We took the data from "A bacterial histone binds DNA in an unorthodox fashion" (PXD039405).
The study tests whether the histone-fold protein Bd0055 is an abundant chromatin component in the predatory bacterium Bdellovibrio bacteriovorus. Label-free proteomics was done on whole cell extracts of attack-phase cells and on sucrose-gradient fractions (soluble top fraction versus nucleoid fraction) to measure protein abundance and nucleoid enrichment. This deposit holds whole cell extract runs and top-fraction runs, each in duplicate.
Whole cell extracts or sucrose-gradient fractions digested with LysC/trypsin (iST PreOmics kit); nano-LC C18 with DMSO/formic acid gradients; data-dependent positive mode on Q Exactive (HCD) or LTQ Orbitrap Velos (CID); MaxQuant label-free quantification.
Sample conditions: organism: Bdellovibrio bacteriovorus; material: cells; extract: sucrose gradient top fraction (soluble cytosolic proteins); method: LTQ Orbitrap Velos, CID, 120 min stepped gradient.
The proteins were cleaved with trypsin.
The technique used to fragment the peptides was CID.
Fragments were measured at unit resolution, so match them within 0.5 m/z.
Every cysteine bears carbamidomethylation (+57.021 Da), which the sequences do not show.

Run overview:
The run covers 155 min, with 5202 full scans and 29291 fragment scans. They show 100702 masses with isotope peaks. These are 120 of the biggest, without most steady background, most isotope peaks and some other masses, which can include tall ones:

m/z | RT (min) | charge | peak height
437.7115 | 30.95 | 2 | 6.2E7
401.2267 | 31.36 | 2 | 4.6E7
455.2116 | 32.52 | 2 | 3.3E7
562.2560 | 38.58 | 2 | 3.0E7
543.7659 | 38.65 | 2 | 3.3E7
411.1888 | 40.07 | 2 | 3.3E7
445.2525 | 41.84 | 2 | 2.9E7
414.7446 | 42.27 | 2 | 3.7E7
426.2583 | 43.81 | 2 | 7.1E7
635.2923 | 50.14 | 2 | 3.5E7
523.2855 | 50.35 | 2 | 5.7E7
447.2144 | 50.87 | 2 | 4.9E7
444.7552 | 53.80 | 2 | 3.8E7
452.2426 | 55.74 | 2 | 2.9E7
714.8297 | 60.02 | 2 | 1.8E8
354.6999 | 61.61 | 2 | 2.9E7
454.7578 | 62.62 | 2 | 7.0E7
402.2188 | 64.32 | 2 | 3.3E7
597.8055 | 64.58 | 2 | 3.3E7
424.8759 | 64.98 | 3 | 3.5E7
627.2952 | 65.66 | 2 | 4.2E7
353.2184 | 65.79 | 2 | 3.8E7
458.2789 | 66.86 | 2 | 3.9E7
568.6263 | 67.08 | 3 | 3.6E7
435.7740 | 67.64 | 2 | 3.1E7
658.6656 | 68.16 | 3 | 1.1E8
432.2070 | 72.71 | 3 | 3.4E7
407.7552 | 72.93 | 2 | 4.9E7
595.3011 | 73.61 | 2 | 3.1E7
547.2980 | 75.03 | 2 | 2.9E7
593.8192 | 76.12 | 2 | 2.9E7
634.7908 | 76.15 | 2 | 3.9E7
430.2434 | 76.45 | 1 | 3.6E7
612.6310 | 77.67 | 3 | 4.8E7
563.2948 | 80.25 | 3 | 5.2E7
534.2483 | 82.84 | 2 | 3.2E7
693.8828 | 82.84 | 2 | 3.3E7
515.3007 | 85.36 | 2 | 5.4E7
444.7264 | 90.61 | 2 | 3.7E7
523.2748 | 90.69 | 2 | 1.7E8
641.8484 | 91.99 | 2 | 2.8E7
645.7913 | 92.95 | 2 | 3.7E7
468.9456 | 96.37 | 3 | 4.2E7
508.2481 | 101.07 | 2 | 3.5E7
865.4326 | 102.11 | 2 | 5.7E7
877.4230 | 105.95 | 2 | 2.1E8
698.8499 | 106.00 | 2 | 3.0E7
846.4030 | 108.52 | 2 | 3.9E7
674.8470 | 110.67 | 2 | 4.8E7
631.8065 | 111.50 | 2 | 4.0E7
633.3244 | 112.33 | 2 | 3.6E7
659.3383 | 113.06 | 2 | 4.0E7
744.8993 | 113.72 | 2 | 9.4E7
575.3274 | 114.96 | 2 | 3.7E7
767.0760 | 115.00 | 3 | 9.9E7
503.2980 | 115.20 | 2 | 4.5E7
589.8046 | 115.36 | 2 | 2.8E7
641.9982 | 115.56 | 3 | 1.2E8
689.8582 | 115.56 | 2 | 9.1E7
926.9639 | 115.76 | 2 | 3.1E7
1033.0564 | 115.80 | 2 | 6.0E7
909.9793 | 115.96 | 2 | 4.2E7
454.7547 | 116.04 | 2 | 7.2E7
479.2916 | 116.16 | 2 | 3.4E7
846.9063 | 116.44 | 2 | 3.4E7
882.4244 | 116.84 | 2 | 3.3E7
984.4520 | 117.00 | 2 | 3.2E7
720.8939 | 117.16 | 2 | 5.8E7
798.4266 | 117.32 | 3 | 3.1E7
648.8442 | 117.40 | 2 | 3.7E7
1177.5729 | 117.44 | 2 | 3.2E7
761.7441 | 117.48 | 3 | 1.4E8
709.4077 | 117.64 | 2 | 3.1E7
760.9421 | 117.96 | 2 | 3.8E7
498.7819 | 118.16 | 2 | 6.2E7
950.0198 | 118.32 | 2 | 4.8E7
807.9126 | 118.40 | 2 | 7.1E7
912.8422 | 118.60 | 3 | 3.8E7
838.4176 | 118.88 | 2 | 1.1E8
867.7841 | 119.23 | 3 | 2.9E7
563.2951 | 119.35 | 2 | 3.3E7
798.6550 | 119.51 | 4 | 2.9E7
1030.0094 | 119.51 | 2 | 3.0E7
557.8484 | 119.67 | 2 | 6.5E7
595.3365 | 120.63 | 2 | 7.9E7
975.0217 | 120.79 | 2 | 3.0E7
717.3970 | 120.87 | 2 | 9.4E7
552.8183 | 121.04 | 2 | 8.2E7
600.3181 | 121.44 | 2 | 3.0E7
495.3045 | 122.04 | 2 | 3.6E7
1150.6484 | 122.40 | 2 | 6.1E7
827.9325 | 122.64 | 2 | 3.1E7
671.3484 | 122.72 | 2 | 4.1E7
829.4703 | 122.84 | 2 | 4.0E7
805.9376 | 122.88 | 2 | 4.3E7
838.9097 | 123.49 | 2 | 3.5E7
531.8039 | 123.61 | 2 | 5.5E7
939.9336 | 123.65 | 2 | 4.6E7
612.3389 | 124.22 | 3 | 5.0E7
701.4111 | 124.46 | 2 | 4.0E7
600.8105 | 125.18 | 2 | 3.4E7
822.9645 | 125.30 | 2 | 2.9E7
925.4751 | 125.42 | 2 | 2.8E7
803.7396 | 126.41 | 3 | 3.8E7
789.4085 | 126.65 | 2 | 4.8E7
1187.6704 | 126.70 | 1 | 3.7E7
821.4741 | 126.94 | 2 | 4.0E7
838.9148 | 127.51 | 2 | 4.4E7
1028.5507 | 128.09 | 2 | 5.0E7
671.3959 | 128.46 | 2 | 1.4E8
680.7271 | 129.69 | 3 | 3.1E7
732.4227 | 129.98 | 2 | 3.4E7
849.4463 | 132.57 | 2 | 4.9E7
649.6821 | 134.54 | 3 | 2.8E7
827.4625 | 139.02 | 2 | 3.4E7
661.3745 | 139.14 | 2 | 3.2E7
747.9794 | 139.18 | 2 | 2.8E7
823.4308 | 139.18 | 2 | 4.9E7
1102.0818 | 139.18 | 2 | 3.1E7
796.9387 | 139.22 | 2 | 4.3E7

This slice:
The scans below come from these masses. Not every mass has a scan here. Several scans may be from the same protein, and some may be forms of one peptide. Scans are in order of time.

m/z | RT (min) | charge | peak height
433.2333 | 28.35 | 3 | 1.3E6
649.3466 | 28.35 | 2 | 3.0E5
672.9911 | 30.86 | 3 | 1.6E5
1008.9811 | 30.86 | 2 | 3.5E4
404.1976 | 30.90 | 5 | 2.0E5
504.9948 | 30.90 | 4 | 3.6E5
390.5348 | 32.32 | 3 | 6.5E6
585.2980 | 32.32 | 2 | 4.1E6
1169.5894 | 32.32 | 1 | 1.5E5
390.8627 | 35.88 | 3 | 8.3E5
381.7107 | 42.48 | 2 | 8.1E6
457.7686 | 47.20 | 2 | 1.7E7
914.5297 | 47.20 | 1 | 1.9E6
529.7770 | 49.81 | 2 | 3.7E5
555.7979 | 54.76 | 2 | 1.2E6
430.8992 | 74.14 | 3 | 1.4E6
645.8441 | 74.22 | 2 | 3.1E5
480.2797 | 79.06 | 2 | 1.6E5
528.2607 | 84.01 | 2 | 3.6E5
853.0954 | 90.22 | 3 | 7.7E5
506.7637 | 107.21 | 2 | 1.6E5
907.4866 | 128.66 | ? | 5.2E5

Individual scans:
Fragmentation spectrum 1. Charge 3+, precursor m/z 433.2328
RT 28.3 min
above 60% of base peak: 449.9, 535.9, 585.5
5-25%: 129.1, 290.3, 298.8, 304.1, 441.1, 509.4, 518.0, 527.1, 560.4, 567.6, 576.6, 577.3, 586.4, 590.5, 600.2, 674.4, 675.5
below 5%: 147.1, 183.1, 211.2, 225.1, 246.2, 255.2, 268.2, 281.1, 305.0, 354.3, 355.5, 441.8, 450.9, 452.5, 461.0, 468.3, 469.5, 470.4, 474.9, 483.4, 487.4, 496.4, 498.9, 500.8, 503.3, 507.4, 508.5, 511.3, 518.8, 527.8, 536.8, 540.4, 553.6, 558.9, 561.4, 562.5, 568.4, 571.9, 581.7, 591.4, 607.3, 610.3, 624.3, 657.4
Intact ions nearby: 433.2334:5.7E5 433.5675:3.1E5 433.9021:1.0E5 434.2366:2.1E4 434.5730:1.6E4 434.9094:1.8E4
Putative peptide: KVGDSHNGGISVK
Estimated probability: 99%
Alternatives: nothing close
Source protein: YCE I like family protein (Bd2001, Q6MLK7)
Labelled peaks:
mz,ion
585.5,y12²⁺
535.9,y11²⁺
449.9,y9²⁺
576.6,b12²⁺ or y12-H2O²⁺
674.4,y7
527.1,b11²⁺ or y11-H2O²⁺
560.4,y6
518.0,b11-H2O²⁺
441.1,y9-H2O²⁺ or y9-NH3²⁺
675.5,y7+i
561.4,y6+i
624.3,b6
503.3,y5
147.1,y1
507.4,y10²⁺

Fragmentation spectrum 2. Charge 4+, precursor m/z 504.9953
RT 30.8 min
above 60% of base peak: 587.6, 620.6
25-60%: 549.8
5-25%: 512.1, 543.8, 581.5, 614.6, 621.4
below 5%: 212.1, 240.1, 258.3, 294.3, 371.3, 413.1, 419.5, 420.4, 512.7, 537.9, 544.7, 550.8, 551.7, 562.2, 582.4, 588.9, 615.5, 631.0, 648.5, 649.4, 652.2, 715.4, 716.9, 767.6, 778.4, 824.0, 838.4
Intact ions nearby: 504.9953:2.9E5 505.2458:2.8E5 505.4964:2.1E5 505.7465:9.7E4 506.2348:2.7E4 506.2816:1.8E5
Putative peptide: GTVIITHGHGEHSESYHR
Estimated probability: 99%
Alternatives: nothing close
Source protein: Serine aminopeptidase S33 domain-containing protein (Bd3128, Q6MIM6)
Labelled peaks:
mz,ion
587.6,y15³⁺
620.6,b12²⁺ or y16³⁺
549.8,y14³⁺
581.5,y15-H2O³⁺
543.8,y14-H2O³⁺
512.1,y13³⁺
648.5,y11²⁺
240.1,b3-H2O
767.6,y13²⁺
562.2,y4
716.9,y12²⁺

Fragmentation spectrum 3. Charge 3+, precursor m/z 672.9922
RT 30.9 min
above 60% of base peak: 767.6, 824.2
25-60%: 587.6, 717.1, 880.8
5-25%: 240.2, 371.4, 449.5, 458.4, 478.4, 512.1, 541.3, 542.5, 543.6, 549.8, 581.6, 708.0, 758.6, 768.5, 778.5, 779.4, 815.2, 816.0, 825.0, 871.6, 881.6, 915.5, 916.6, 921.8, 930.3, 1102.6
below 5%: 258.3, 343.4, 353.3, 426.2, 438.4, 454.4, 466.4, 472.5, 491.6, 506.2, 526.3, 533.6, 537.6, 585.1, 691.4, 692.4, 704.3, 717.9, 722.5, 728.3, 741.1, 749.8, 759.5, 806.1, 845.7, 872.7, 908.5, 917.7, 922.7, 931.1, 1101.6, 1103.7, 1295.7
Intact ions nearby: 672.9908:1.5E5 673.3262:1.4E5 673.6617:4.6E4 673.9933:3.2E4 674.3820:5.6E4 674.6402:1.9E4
Same neutral mass as scan 2, in a different charge state and at about the same time. Recurring here: that scan's y12²⁺, y13²⁺, y14³⁺ and y15³⁺.
Putative peptide: GTVIITHGHGEHSESYHR
Estimated probability: 99%
Alternatives: nothing close
Source protein: Serine aminopeptidase S33 domain-containing protein (Bd3128, Q6MIM6)
Labelled peaks:
mz,ion
824.2,y14²⁺
767.6,y13²⁺
880.8,y15²⁺
717.1,y12²⁺
587.6,y15³⁺
815.2,y14-H2O²⁺
778.5,y6
758.6,y13-H2O²⁺
930.3,y16²⁺
871.6,y15-H2O²⁺
549.8,y14³⁺
458.4,y7²⁺ or y3-NH3
240.2,b3-H2O
915.5,y7
1102.6,b11
371.4,b4
691.4,y5
1101.6,y9
722.5,b7
1103.7,b11+i
258.3,b3
353.3,b4-H2O
466.4,b5-H2O
692.4,y5+i
1295.7,y11

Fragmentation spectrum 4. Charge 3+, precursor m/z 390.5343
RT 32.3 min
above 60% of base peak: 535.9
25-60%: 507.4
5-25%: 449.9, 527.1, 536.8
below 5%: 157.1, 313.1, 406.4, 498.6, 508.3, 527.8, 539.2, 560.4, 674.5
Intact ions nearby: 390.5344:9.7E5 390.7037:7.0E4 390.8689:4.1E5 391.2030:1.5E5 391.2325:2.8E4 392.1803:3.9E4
Relative to scan 1, the neutral mass is about 128.10 Da lighter. The peaks in common include that scan's y6, y7, y9²⁺, y10²⁺ and y11²⁺.
Putative peptide: VGDSHNGGISVK
Estimated probability: 99%
Alternatives: nothing close
Source protein: YCE I like family protein (Bd2001, Q6MLK7)
Labelled peaks:
mz,ion
535.9,y11²⁺
507.4,y10²⁺
527.1,y11-H2O²⁺
449.9,y9²⁺
560.4,y6
674.5,y7
157.1,b2

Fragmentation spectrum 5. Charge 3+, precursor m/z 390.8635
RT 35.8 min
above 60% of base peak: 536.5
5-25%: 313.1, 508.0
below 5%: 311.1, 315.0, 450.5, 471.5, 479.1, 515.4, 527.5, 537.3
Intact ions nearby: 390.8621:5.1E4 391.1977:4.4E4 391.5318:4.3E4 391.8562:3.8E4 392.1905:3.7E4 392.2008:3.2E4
Putative peptide: VGDSHN[Deamidated]GGISVK
Estimated probability: 70%
Alternatives: nothing close
Source protein: YCE I like family protein (Bd2001, Q6MLK7), if the peptide is right
Labelled peaks:
mz,ion
536.5,y11²⁺
508.0,y10²⁺
450.5,y9²⁺
527.5,y11-H2O²⁺

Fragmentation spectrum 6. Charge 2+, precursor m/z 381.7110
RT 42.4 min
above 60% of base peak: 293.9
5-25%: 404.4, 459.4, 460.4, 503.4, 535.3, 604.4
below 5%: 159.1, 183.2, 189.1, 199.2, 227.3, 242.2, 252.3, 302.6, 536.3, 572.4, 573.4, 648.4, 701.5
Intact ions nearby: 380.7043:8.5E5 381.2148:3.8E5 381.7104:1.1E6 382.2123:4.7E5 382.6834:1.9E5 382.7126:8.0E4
Putative peptide: ASTVAWK
Estimated probability: 60%
Alternatives: nothing close
Source protein: YCE I like family protein (Bd2001, Q6MLK7), if the peptide is right
Labelled peaks:
mz,ion
293.9,y5-H2O²⁺
404.4,y3
604.4,y5
503.4,y4
302.6,y5²⁺
242.2,b3-H2O

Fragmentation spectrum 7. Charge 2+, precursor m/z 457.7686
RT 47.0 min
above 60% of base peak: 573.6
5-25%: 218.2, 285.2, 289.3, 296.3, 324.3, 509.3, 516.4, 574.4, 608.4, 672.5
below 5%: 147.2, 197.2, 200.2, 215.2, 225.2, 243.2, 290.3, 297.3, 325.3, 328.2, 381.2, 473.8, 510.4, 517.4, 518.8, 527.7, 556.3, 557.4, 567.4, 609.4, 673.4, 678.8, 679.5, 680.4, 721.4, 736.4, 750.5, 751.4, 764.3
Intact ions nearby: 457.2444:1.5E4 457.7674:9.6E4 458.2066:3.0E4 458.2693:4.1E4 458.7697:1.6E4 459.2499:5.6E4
Putative peptide: ELVGQVAAK
Estimated probability: 99%
Alternatives: nothing close
Source protein: Large ribosomal subunit protein uL6 (rplF, Q6MJ27)
Labelled peaks:
mz,ion
573.6,y6
574.4,y6+i
672.5,y7
324.3,b3-H2O
289.3,y3
608.4,b6-H2O
516.4,y5
509.3,b5-H2O
218.2,y2
673.4,y7+i
679.5,b7-H2O
556.3,y6-NH3
243.2,b2
215.2,a2
750.5,b8-H2O
147.2,y1
225.2,b2-H2O
517.4,y5+i
557.4,y6-NH3+i

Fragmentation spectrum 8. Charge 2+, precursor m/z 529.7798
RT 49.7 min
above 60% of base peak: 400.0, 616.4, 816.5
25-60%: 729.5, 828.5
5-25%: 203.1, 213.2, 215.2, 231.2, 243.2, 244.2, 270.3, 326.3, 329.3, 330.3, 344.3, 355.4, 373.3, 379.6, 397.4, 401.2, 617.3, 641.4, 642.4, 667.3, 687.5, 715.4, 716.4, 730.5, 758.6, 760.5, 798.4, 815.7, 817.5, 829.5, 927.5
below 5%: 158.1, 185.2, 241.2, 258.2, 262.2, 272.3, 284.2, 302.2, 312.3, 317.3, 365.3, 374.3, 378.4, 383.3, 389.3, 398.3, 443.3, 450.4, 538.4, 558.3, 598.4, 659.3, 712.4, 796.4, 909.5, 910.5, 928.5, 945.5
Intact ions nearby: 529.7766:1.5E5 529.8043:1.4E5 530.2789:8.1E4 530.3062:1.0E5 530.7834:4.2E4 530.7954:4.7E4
Putative peptide: IETVTDAGPR
Estimated probability: 99%
Alternatives: nothing close
Source protein: Ribosomal RNA small subunit methyltransferase A (rsmA, Q6MQ47)
Labelled peaks:
mz,ion
616.4,y6
400.0,y8-H2O²⁺ or y4
816.5,y8
817.5,y8+i
617.3,y6+i
243.2,b2
715.4,y7
329.3,y3
215.2,a2
326.3,b3-H2O
344.3,b3
641.4,b6-H2O
927.5,y9-H2O
716.4,y7+i
798.4,y8-H2O
443.3,b4
659.3,b6
945.5,y9
712.4,b7-H2O
383.3,y4-NH3
272.3,y2
312.3,y3-NH3
258.2,y5²⁺
158.1,y1-NH3
598.4,y6-H2O

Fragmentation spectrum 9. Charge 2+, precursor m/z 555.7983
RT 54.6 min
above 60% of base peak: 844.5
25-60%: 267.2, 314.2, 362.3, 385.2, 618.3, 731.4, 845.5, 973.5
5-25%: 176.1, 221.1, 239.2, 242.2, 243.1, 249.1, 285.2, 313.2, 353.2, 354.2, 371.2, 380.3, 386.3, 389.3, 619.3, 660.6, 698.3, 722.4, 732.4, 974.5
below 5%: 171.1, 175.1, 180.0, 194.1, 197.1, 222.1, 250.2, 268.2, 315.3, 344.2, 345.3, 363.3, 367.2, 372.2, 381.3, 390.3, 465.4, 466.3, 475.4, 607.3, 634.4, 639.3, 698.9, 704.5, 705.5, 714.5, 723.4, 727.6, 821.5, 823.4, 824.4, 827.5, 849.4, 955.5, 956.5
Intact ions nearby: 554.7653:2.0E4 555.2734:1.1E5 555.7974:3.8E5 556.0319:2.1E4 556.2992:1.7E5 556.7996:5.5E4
Putative peptide: HELINDTIR
Estimated probability: 99%
Alternatives: nothing close
Source protein: Serine aminopeptidase S33 domain-containing protein (Bd3128, Q6MIM6)
Labelled peaks:
mz,ion
844.5,y7
731.4,y6
973.5,y8
845.5,y7+i
618.3,y5
362.3,b3-H2O
267.2,b2
389.3,y3
974.5,y8+i
722.4,b6
249.1,b2-H2O
732.4,y6+i
380.3,b3
371.2,y3-H2O
239.2,a2
619.3,y5+i
363.3,b3-H2O+i
465.4,a4
390.3,y3+i
723.4,b6+i
955.5,y8-H2O
175.1,y1
704.5,b6-H2O
827.5,y7-NH3
607.3,b5
475.4,b4-H2O
381.3,b3+i
823.4,b7
714.5,y6-NH3

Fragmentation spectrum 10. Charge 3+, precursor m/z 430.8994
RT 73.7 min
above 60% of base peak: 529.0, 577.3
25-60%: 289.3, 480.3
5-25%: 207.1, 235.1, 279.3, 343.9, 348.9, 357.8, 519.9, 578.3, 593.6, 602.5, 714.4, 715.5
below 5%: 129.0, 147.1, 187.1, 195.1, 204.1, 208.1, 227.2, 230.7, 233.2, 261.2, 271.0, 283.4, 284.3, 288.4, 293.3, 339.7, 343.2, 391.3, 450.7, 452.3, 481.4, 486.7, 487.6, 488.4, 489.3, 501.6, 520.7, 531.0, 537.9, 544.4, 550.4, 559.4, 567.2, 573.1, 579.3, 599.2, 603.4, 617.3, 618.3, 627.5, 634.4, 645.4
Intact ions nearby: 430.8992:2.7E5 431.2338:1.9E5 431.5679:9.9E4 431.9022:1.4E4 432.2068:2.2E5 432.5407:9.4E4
Putative peptide: SFRPPEPYLGK
Estimated probability: 99%
Alternatives: nothing close
Source protein: Large ribosomal subunit protein uL6 (rplF, Q6MJ27)
Labelled peaks:
mz,ion
529.0,y9²⁺
577.3,y5
289.3,y5²⁺
480.3,y4
207.1,a2
714.4,b6
519.9,y9-H2O²⁺
578.3,y5+i
602.5,y10²⁺
357.8,b6²⁺
235.1,b2
348.9,b6-H2O²⁺
715.5,b6+i
593.6,y10-H2O²⁺
293.3,b5²⁺
481.4,y4+i
488.4,b4
450.7,y8²⁺
573.1,b10²⁺
489.3,b4+i

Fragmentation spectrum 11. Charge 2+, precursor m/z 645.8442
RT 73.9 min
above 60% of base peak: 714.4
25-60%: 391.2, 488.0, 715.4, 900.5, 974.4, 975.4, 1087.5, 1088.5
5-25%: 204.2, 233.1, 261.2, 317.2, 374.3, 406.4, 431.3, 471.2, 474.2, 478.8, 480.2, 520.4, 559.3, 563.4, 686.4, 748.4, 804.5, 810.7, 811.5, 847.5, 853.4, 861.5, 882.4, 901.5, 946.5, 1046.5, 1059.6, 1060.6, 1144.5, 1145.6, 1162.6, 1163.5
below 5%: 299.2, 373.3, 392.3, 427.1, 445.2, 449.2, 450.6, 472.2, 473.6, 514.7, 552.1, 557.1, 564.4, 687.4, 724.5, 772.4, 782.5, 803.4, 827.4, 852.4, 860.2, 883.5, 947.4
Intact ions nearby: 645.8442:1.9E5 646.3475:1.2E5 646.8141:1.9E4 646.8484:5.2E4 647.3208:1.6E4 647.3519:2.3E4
Putative peptide: SFRPPEPYLGK
Estimated probability: 99%
Alternatives: nothing close
Source protein: Large ribosomal subunit protein uL6 (rplF, Q6MJ27)
Labelled peaks:
mz,ion
714.4,b6
1087.5,b9
900.5,y8
974.4,b8
715.4,b6+i
1088.5,b9+i
975.4,b8+i
391.2,b3
901.5,y8+i
1144.5,b10
317.2,y3
686.4,a6
559.3,y5-H2O
374.3,b3-NH3
204.2,y2
471.2,b4-NH3
480.2,y4
946.5,a8
811.5,b7
882.4,y8-H2O
392.3,b3+i
803.4,y7
373.3,b3-H2O
299.2,y3-H2O

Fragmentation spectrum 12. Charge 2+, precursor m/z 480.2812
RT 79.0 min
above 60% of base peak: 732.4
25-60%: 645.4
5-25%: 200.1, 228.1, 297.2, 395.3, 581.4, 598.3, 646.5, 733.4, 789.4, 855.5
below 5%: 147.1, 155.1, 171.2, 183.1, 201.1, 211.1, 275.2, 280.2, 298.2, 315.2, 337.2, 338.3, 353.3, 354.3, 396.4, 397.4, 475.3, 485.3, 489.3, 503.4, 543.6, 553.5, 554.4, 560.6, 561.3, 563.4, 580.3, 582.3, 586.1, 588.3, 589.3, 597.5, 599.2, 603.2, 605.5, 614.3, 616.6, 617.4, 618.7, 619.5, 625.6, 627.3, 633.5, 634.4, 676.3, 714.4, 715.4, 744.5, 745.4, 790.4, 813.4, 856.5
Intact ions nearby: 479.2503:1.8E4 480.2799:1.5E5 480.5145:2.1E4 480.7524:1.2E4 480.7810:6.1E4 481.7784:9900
Putative peptide: NLSGLLSQK
Estimated probability: 99%
Alternatives: nothing close
Source protein: Ribosomal RNA small subunit methyltransferase A (rsmA, Q6MQ47)
Labelled peaks:
mz,ion
732.4,y7
645.4,y6
200.1,a2
228.1,b2
733.4,y7+i
646.5,y6+i
297.2,b3-H2O
598.3,b6
581.4,b6-NH3
714.4,y7-H2O
588.3,y5
211.1,b2-NH3
315.2,b3
582.3,b6-NH3+i
599.2,b6+i
715.4,y7-H2O+i
589.3,y5+i

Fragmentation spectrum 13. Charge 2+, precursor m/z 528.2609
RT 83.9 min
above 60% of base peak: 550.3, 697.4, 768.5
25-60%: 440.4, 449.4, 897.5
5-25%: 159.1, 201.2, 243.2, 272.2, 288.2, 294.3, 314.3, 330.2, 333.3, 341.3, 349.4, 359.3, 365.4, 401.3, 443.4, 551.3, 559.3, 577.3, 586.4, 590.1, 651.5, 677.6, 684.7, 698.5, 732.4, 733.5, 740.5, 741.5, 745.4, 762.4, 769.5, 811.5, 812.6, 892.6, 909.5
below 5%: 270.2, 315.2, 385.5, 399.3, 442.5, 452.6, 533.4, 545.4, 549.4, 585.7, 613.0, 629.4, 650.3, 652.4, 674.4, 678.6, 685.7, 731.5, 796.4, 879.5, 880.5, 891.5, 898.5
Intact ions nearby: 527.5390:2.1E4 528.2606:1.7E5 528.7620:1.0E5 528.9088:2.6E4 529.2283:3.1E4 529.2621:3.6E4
Putative peptide: SAEAFANAFK
Estimated probability: 99%
Alternatives: nothing close
Source protein: MCP methyl chemotaxis protein (mcp, Q6MKA4)
Labelled peaks:
mz,ion
697.4,y6
768.5,y7
550.3,y5
897.5,y8
440.4,y8-H2O²⁺
449.4,y8²⁺
359.3,b4
288.2,b3
341.3,b4-H2O
294.3,y2
365.4,y3
698.5,y6+i
349.4,y6²⁺
577.3,b6
159.1,b2
769.5,y7+i
909.5,b9
745.4,b8-NH3
559.3,b6-H2O
551.3,y5+i
762.4,b8
879.5,y8-H2O
898.5,y8+i
891.5,b9-H2O
533.4,y5-NH3
270.2,b3-H2O
674.4,b7-NH3

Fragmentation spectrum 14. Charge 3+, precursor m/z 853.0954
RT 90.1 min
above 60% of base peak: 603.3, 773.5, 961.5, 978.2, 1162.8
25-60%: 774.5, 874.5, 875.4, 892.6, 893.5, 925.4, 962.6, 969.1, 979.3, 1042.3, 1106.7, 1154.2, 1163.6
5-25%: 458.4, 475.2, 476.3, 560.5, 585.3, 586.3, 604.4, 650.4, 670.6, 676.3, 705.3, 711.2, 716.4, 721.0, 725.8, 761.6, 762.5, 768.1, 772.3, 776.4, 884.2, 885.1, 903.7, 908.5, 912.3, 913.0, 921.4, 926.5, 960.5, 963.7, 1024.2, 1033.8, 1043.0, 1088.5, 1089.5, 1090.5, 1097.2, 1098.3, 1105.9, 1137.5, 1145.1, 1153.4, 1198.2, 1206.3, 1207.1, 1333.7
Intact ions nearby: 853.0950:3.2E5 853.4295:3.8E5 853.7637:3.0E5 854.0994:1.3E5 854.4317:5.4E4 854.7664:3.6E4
Putative peptide: VSHLNVEISSASDEQSTGIQQISK
Estimated probability: 99%
Alternatives: nothing close
Source protein: MCP methyl chemotaxis protein (mcp, Q6MKA4)
Labelled peaks:
mz,ion
1162.8,b22²⁺
773.5,y7
961.5,y9
978.2,b19²⁺
603.3,y5
874.5,y8
892.6,b8
1042.3,b20²⁺
875.4,y8+i
969.1,b19-H2O²⁺
774.5,y7+i
962.6,y9+i
475.2,y4
1089.5,y10
1206.3,b23²⁺
1105.9,b21²⁺
716.4,y6
604.4,y5+i
670.6,b13²⁺
650.4,b6
1090.5,y10+i
586.3,y5-NH3
921.4,b18²⁺
725.8,b14-H2O²⁺
1333.7,y12
585.3,y5-H2O

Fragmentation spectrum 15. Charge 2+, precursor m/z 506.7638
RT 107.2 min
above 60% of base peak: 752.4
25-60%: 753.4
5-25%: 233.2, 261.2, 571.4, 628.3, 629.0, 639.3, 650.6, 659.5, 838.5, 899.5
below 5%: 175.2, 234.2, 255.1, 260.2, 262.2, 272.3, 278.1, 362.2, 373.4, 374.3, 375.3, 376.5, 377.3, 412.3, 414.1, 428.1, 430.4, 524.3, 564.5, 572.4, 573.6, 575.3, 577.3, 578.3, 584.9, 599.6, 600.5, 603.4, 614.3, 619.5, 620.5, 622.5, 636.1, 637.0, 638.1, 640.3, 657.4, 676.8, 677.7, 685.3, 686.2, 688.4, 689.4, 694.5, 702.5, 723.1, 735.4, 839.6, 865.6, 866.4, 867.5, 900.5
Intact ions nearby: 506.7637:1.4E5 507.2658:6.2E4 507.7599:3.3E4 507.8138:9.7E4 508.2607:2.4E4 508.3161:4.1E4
Putative peptide: IFLDM[Oxidation]VMK
Estimated probability: 98%
Alternatives: nothing close
Source protein: Serine aminopeptidase S33 domain-containing protein (Bd3128, Q6MIM6)
Labelled peaks:
mz,ion
752.4,y6
753.4,y6+i
233.2,a2
639.3,y5
261.2,b2
899.5,y7
838.5,a7
900.5,y7+i
640.3,y5+i
866.4,b7
524.3,y4
374.3,b3
260.2,y2-H2O
278.1,y2
867.5,b7+i

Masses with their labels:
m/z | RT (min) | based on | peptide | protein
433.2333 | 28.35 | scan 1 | KVGDSHNGGISVK | YCE I like family protein (Q6MLK7)
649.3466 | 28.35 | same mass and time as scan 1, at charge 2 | KVGDSHNGGISVK | YCE I like family protein (Q6MLK7)
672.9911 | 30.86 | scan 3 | GTVIITHGHGEHSESYHR | Serine aminopeptidase S33 domain-containing protein (Q6MIM6)
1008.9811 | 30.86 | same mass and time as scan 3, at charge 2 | GTVIITHGHGEHSESYHR | Serine aminopeptidase S33 domain-containing protein (Q6MIM6)
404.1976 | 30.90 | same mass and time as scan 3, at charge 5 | GTVIITHGHGEHSESYHR | Serine aminopeptidase S33 domain-containing protein (Q6MIM6)
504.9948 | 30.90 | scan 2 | GTVIITHGHGEHSESYHR | Serine aminopeptidase S33 domain-containing protein (Q6MIM6)
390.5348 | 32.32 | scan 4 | VGDSHNGGISVK | YCE I like family protein (Q6MLK7)
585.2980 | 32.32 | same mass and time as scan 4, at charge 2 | VGDSHNGGISVK | YCE I like family protein (Q6MLK7)
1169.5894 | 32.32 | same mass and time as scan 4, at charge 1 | VGDSHNGGISVK | YCE I like family protein (Q6MLK7)
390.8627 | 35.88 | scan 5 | VGDSHN[Deamidated]GGISVK (uncertain) | YCE I like family protein (Q6MLK7), if the peptide is right
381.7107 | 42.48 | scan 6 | ASTVAWK (uncertain) | YCE I like family protein (Q6MLK7), if the peptide is right
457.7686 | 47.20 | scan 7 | ELVGQVAAK | rplF
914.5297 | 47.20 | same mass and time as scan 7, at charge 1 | ELVGQVAAK | rplF
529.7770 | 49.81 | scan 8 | IETVTDAGPR | rsmA
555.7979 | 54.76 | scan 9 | HELINDTIR | Serine aminopeptidase S33 domain-containing protein (Q6MIM6)
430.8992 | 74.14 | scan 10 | SFRPPEPYLGK | rplF
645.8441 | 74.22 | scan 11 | SFRPPEPYLGK | rplF
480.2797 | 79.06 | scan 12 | NLSGLLSQK | rsmA
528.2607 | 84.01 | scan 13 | SAEAFANAFK | mcp
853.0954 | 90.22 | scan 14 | VSHLNVEISSASDEQSTGIQQISK | mcp
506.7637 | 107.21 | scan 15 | IFLDM[Oxidation]VMK | Serine aminopeptidase S33 domain-containing protein (Q6MIM6)
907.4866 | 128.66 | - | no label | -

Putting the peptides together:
- Scans 1 and 4: 2 peptides of YCE I like family protein (Bd2001, Q6MLK7). These scans cover residues 39-51 of its 196 residues. Scans 5 and 6 may belong here too.
- Scans 2, 3, 9 and 15: 3 peptides of Serine aminopeptidase S33 domain-containing protein (Bd3128, Q6MIM6). These scans cover residues 29-46, 88-95 and 257-265 of its 283 residues.
- Scans 7, 10 and 11: 2 peptides of Large ribosomal subunit protein uL6 (rplF, Q6MJ27). These scans cover residues 140-148 and 151-161 of its 180 residues.
- Scans 8 and 12: 2 peptides of Ribosomal RNA small subunit methyltransferase A (rsmA, Q6MQ47). These scans cover residues 171-180 and 226-234 of its 274 residues.
- Scans 13 and 14: 2 peptides of MCP methyl chemotaxis protein (mcp, Q6MKA4). These scans cover residues 49-58 and 534-557 of its 604 residues.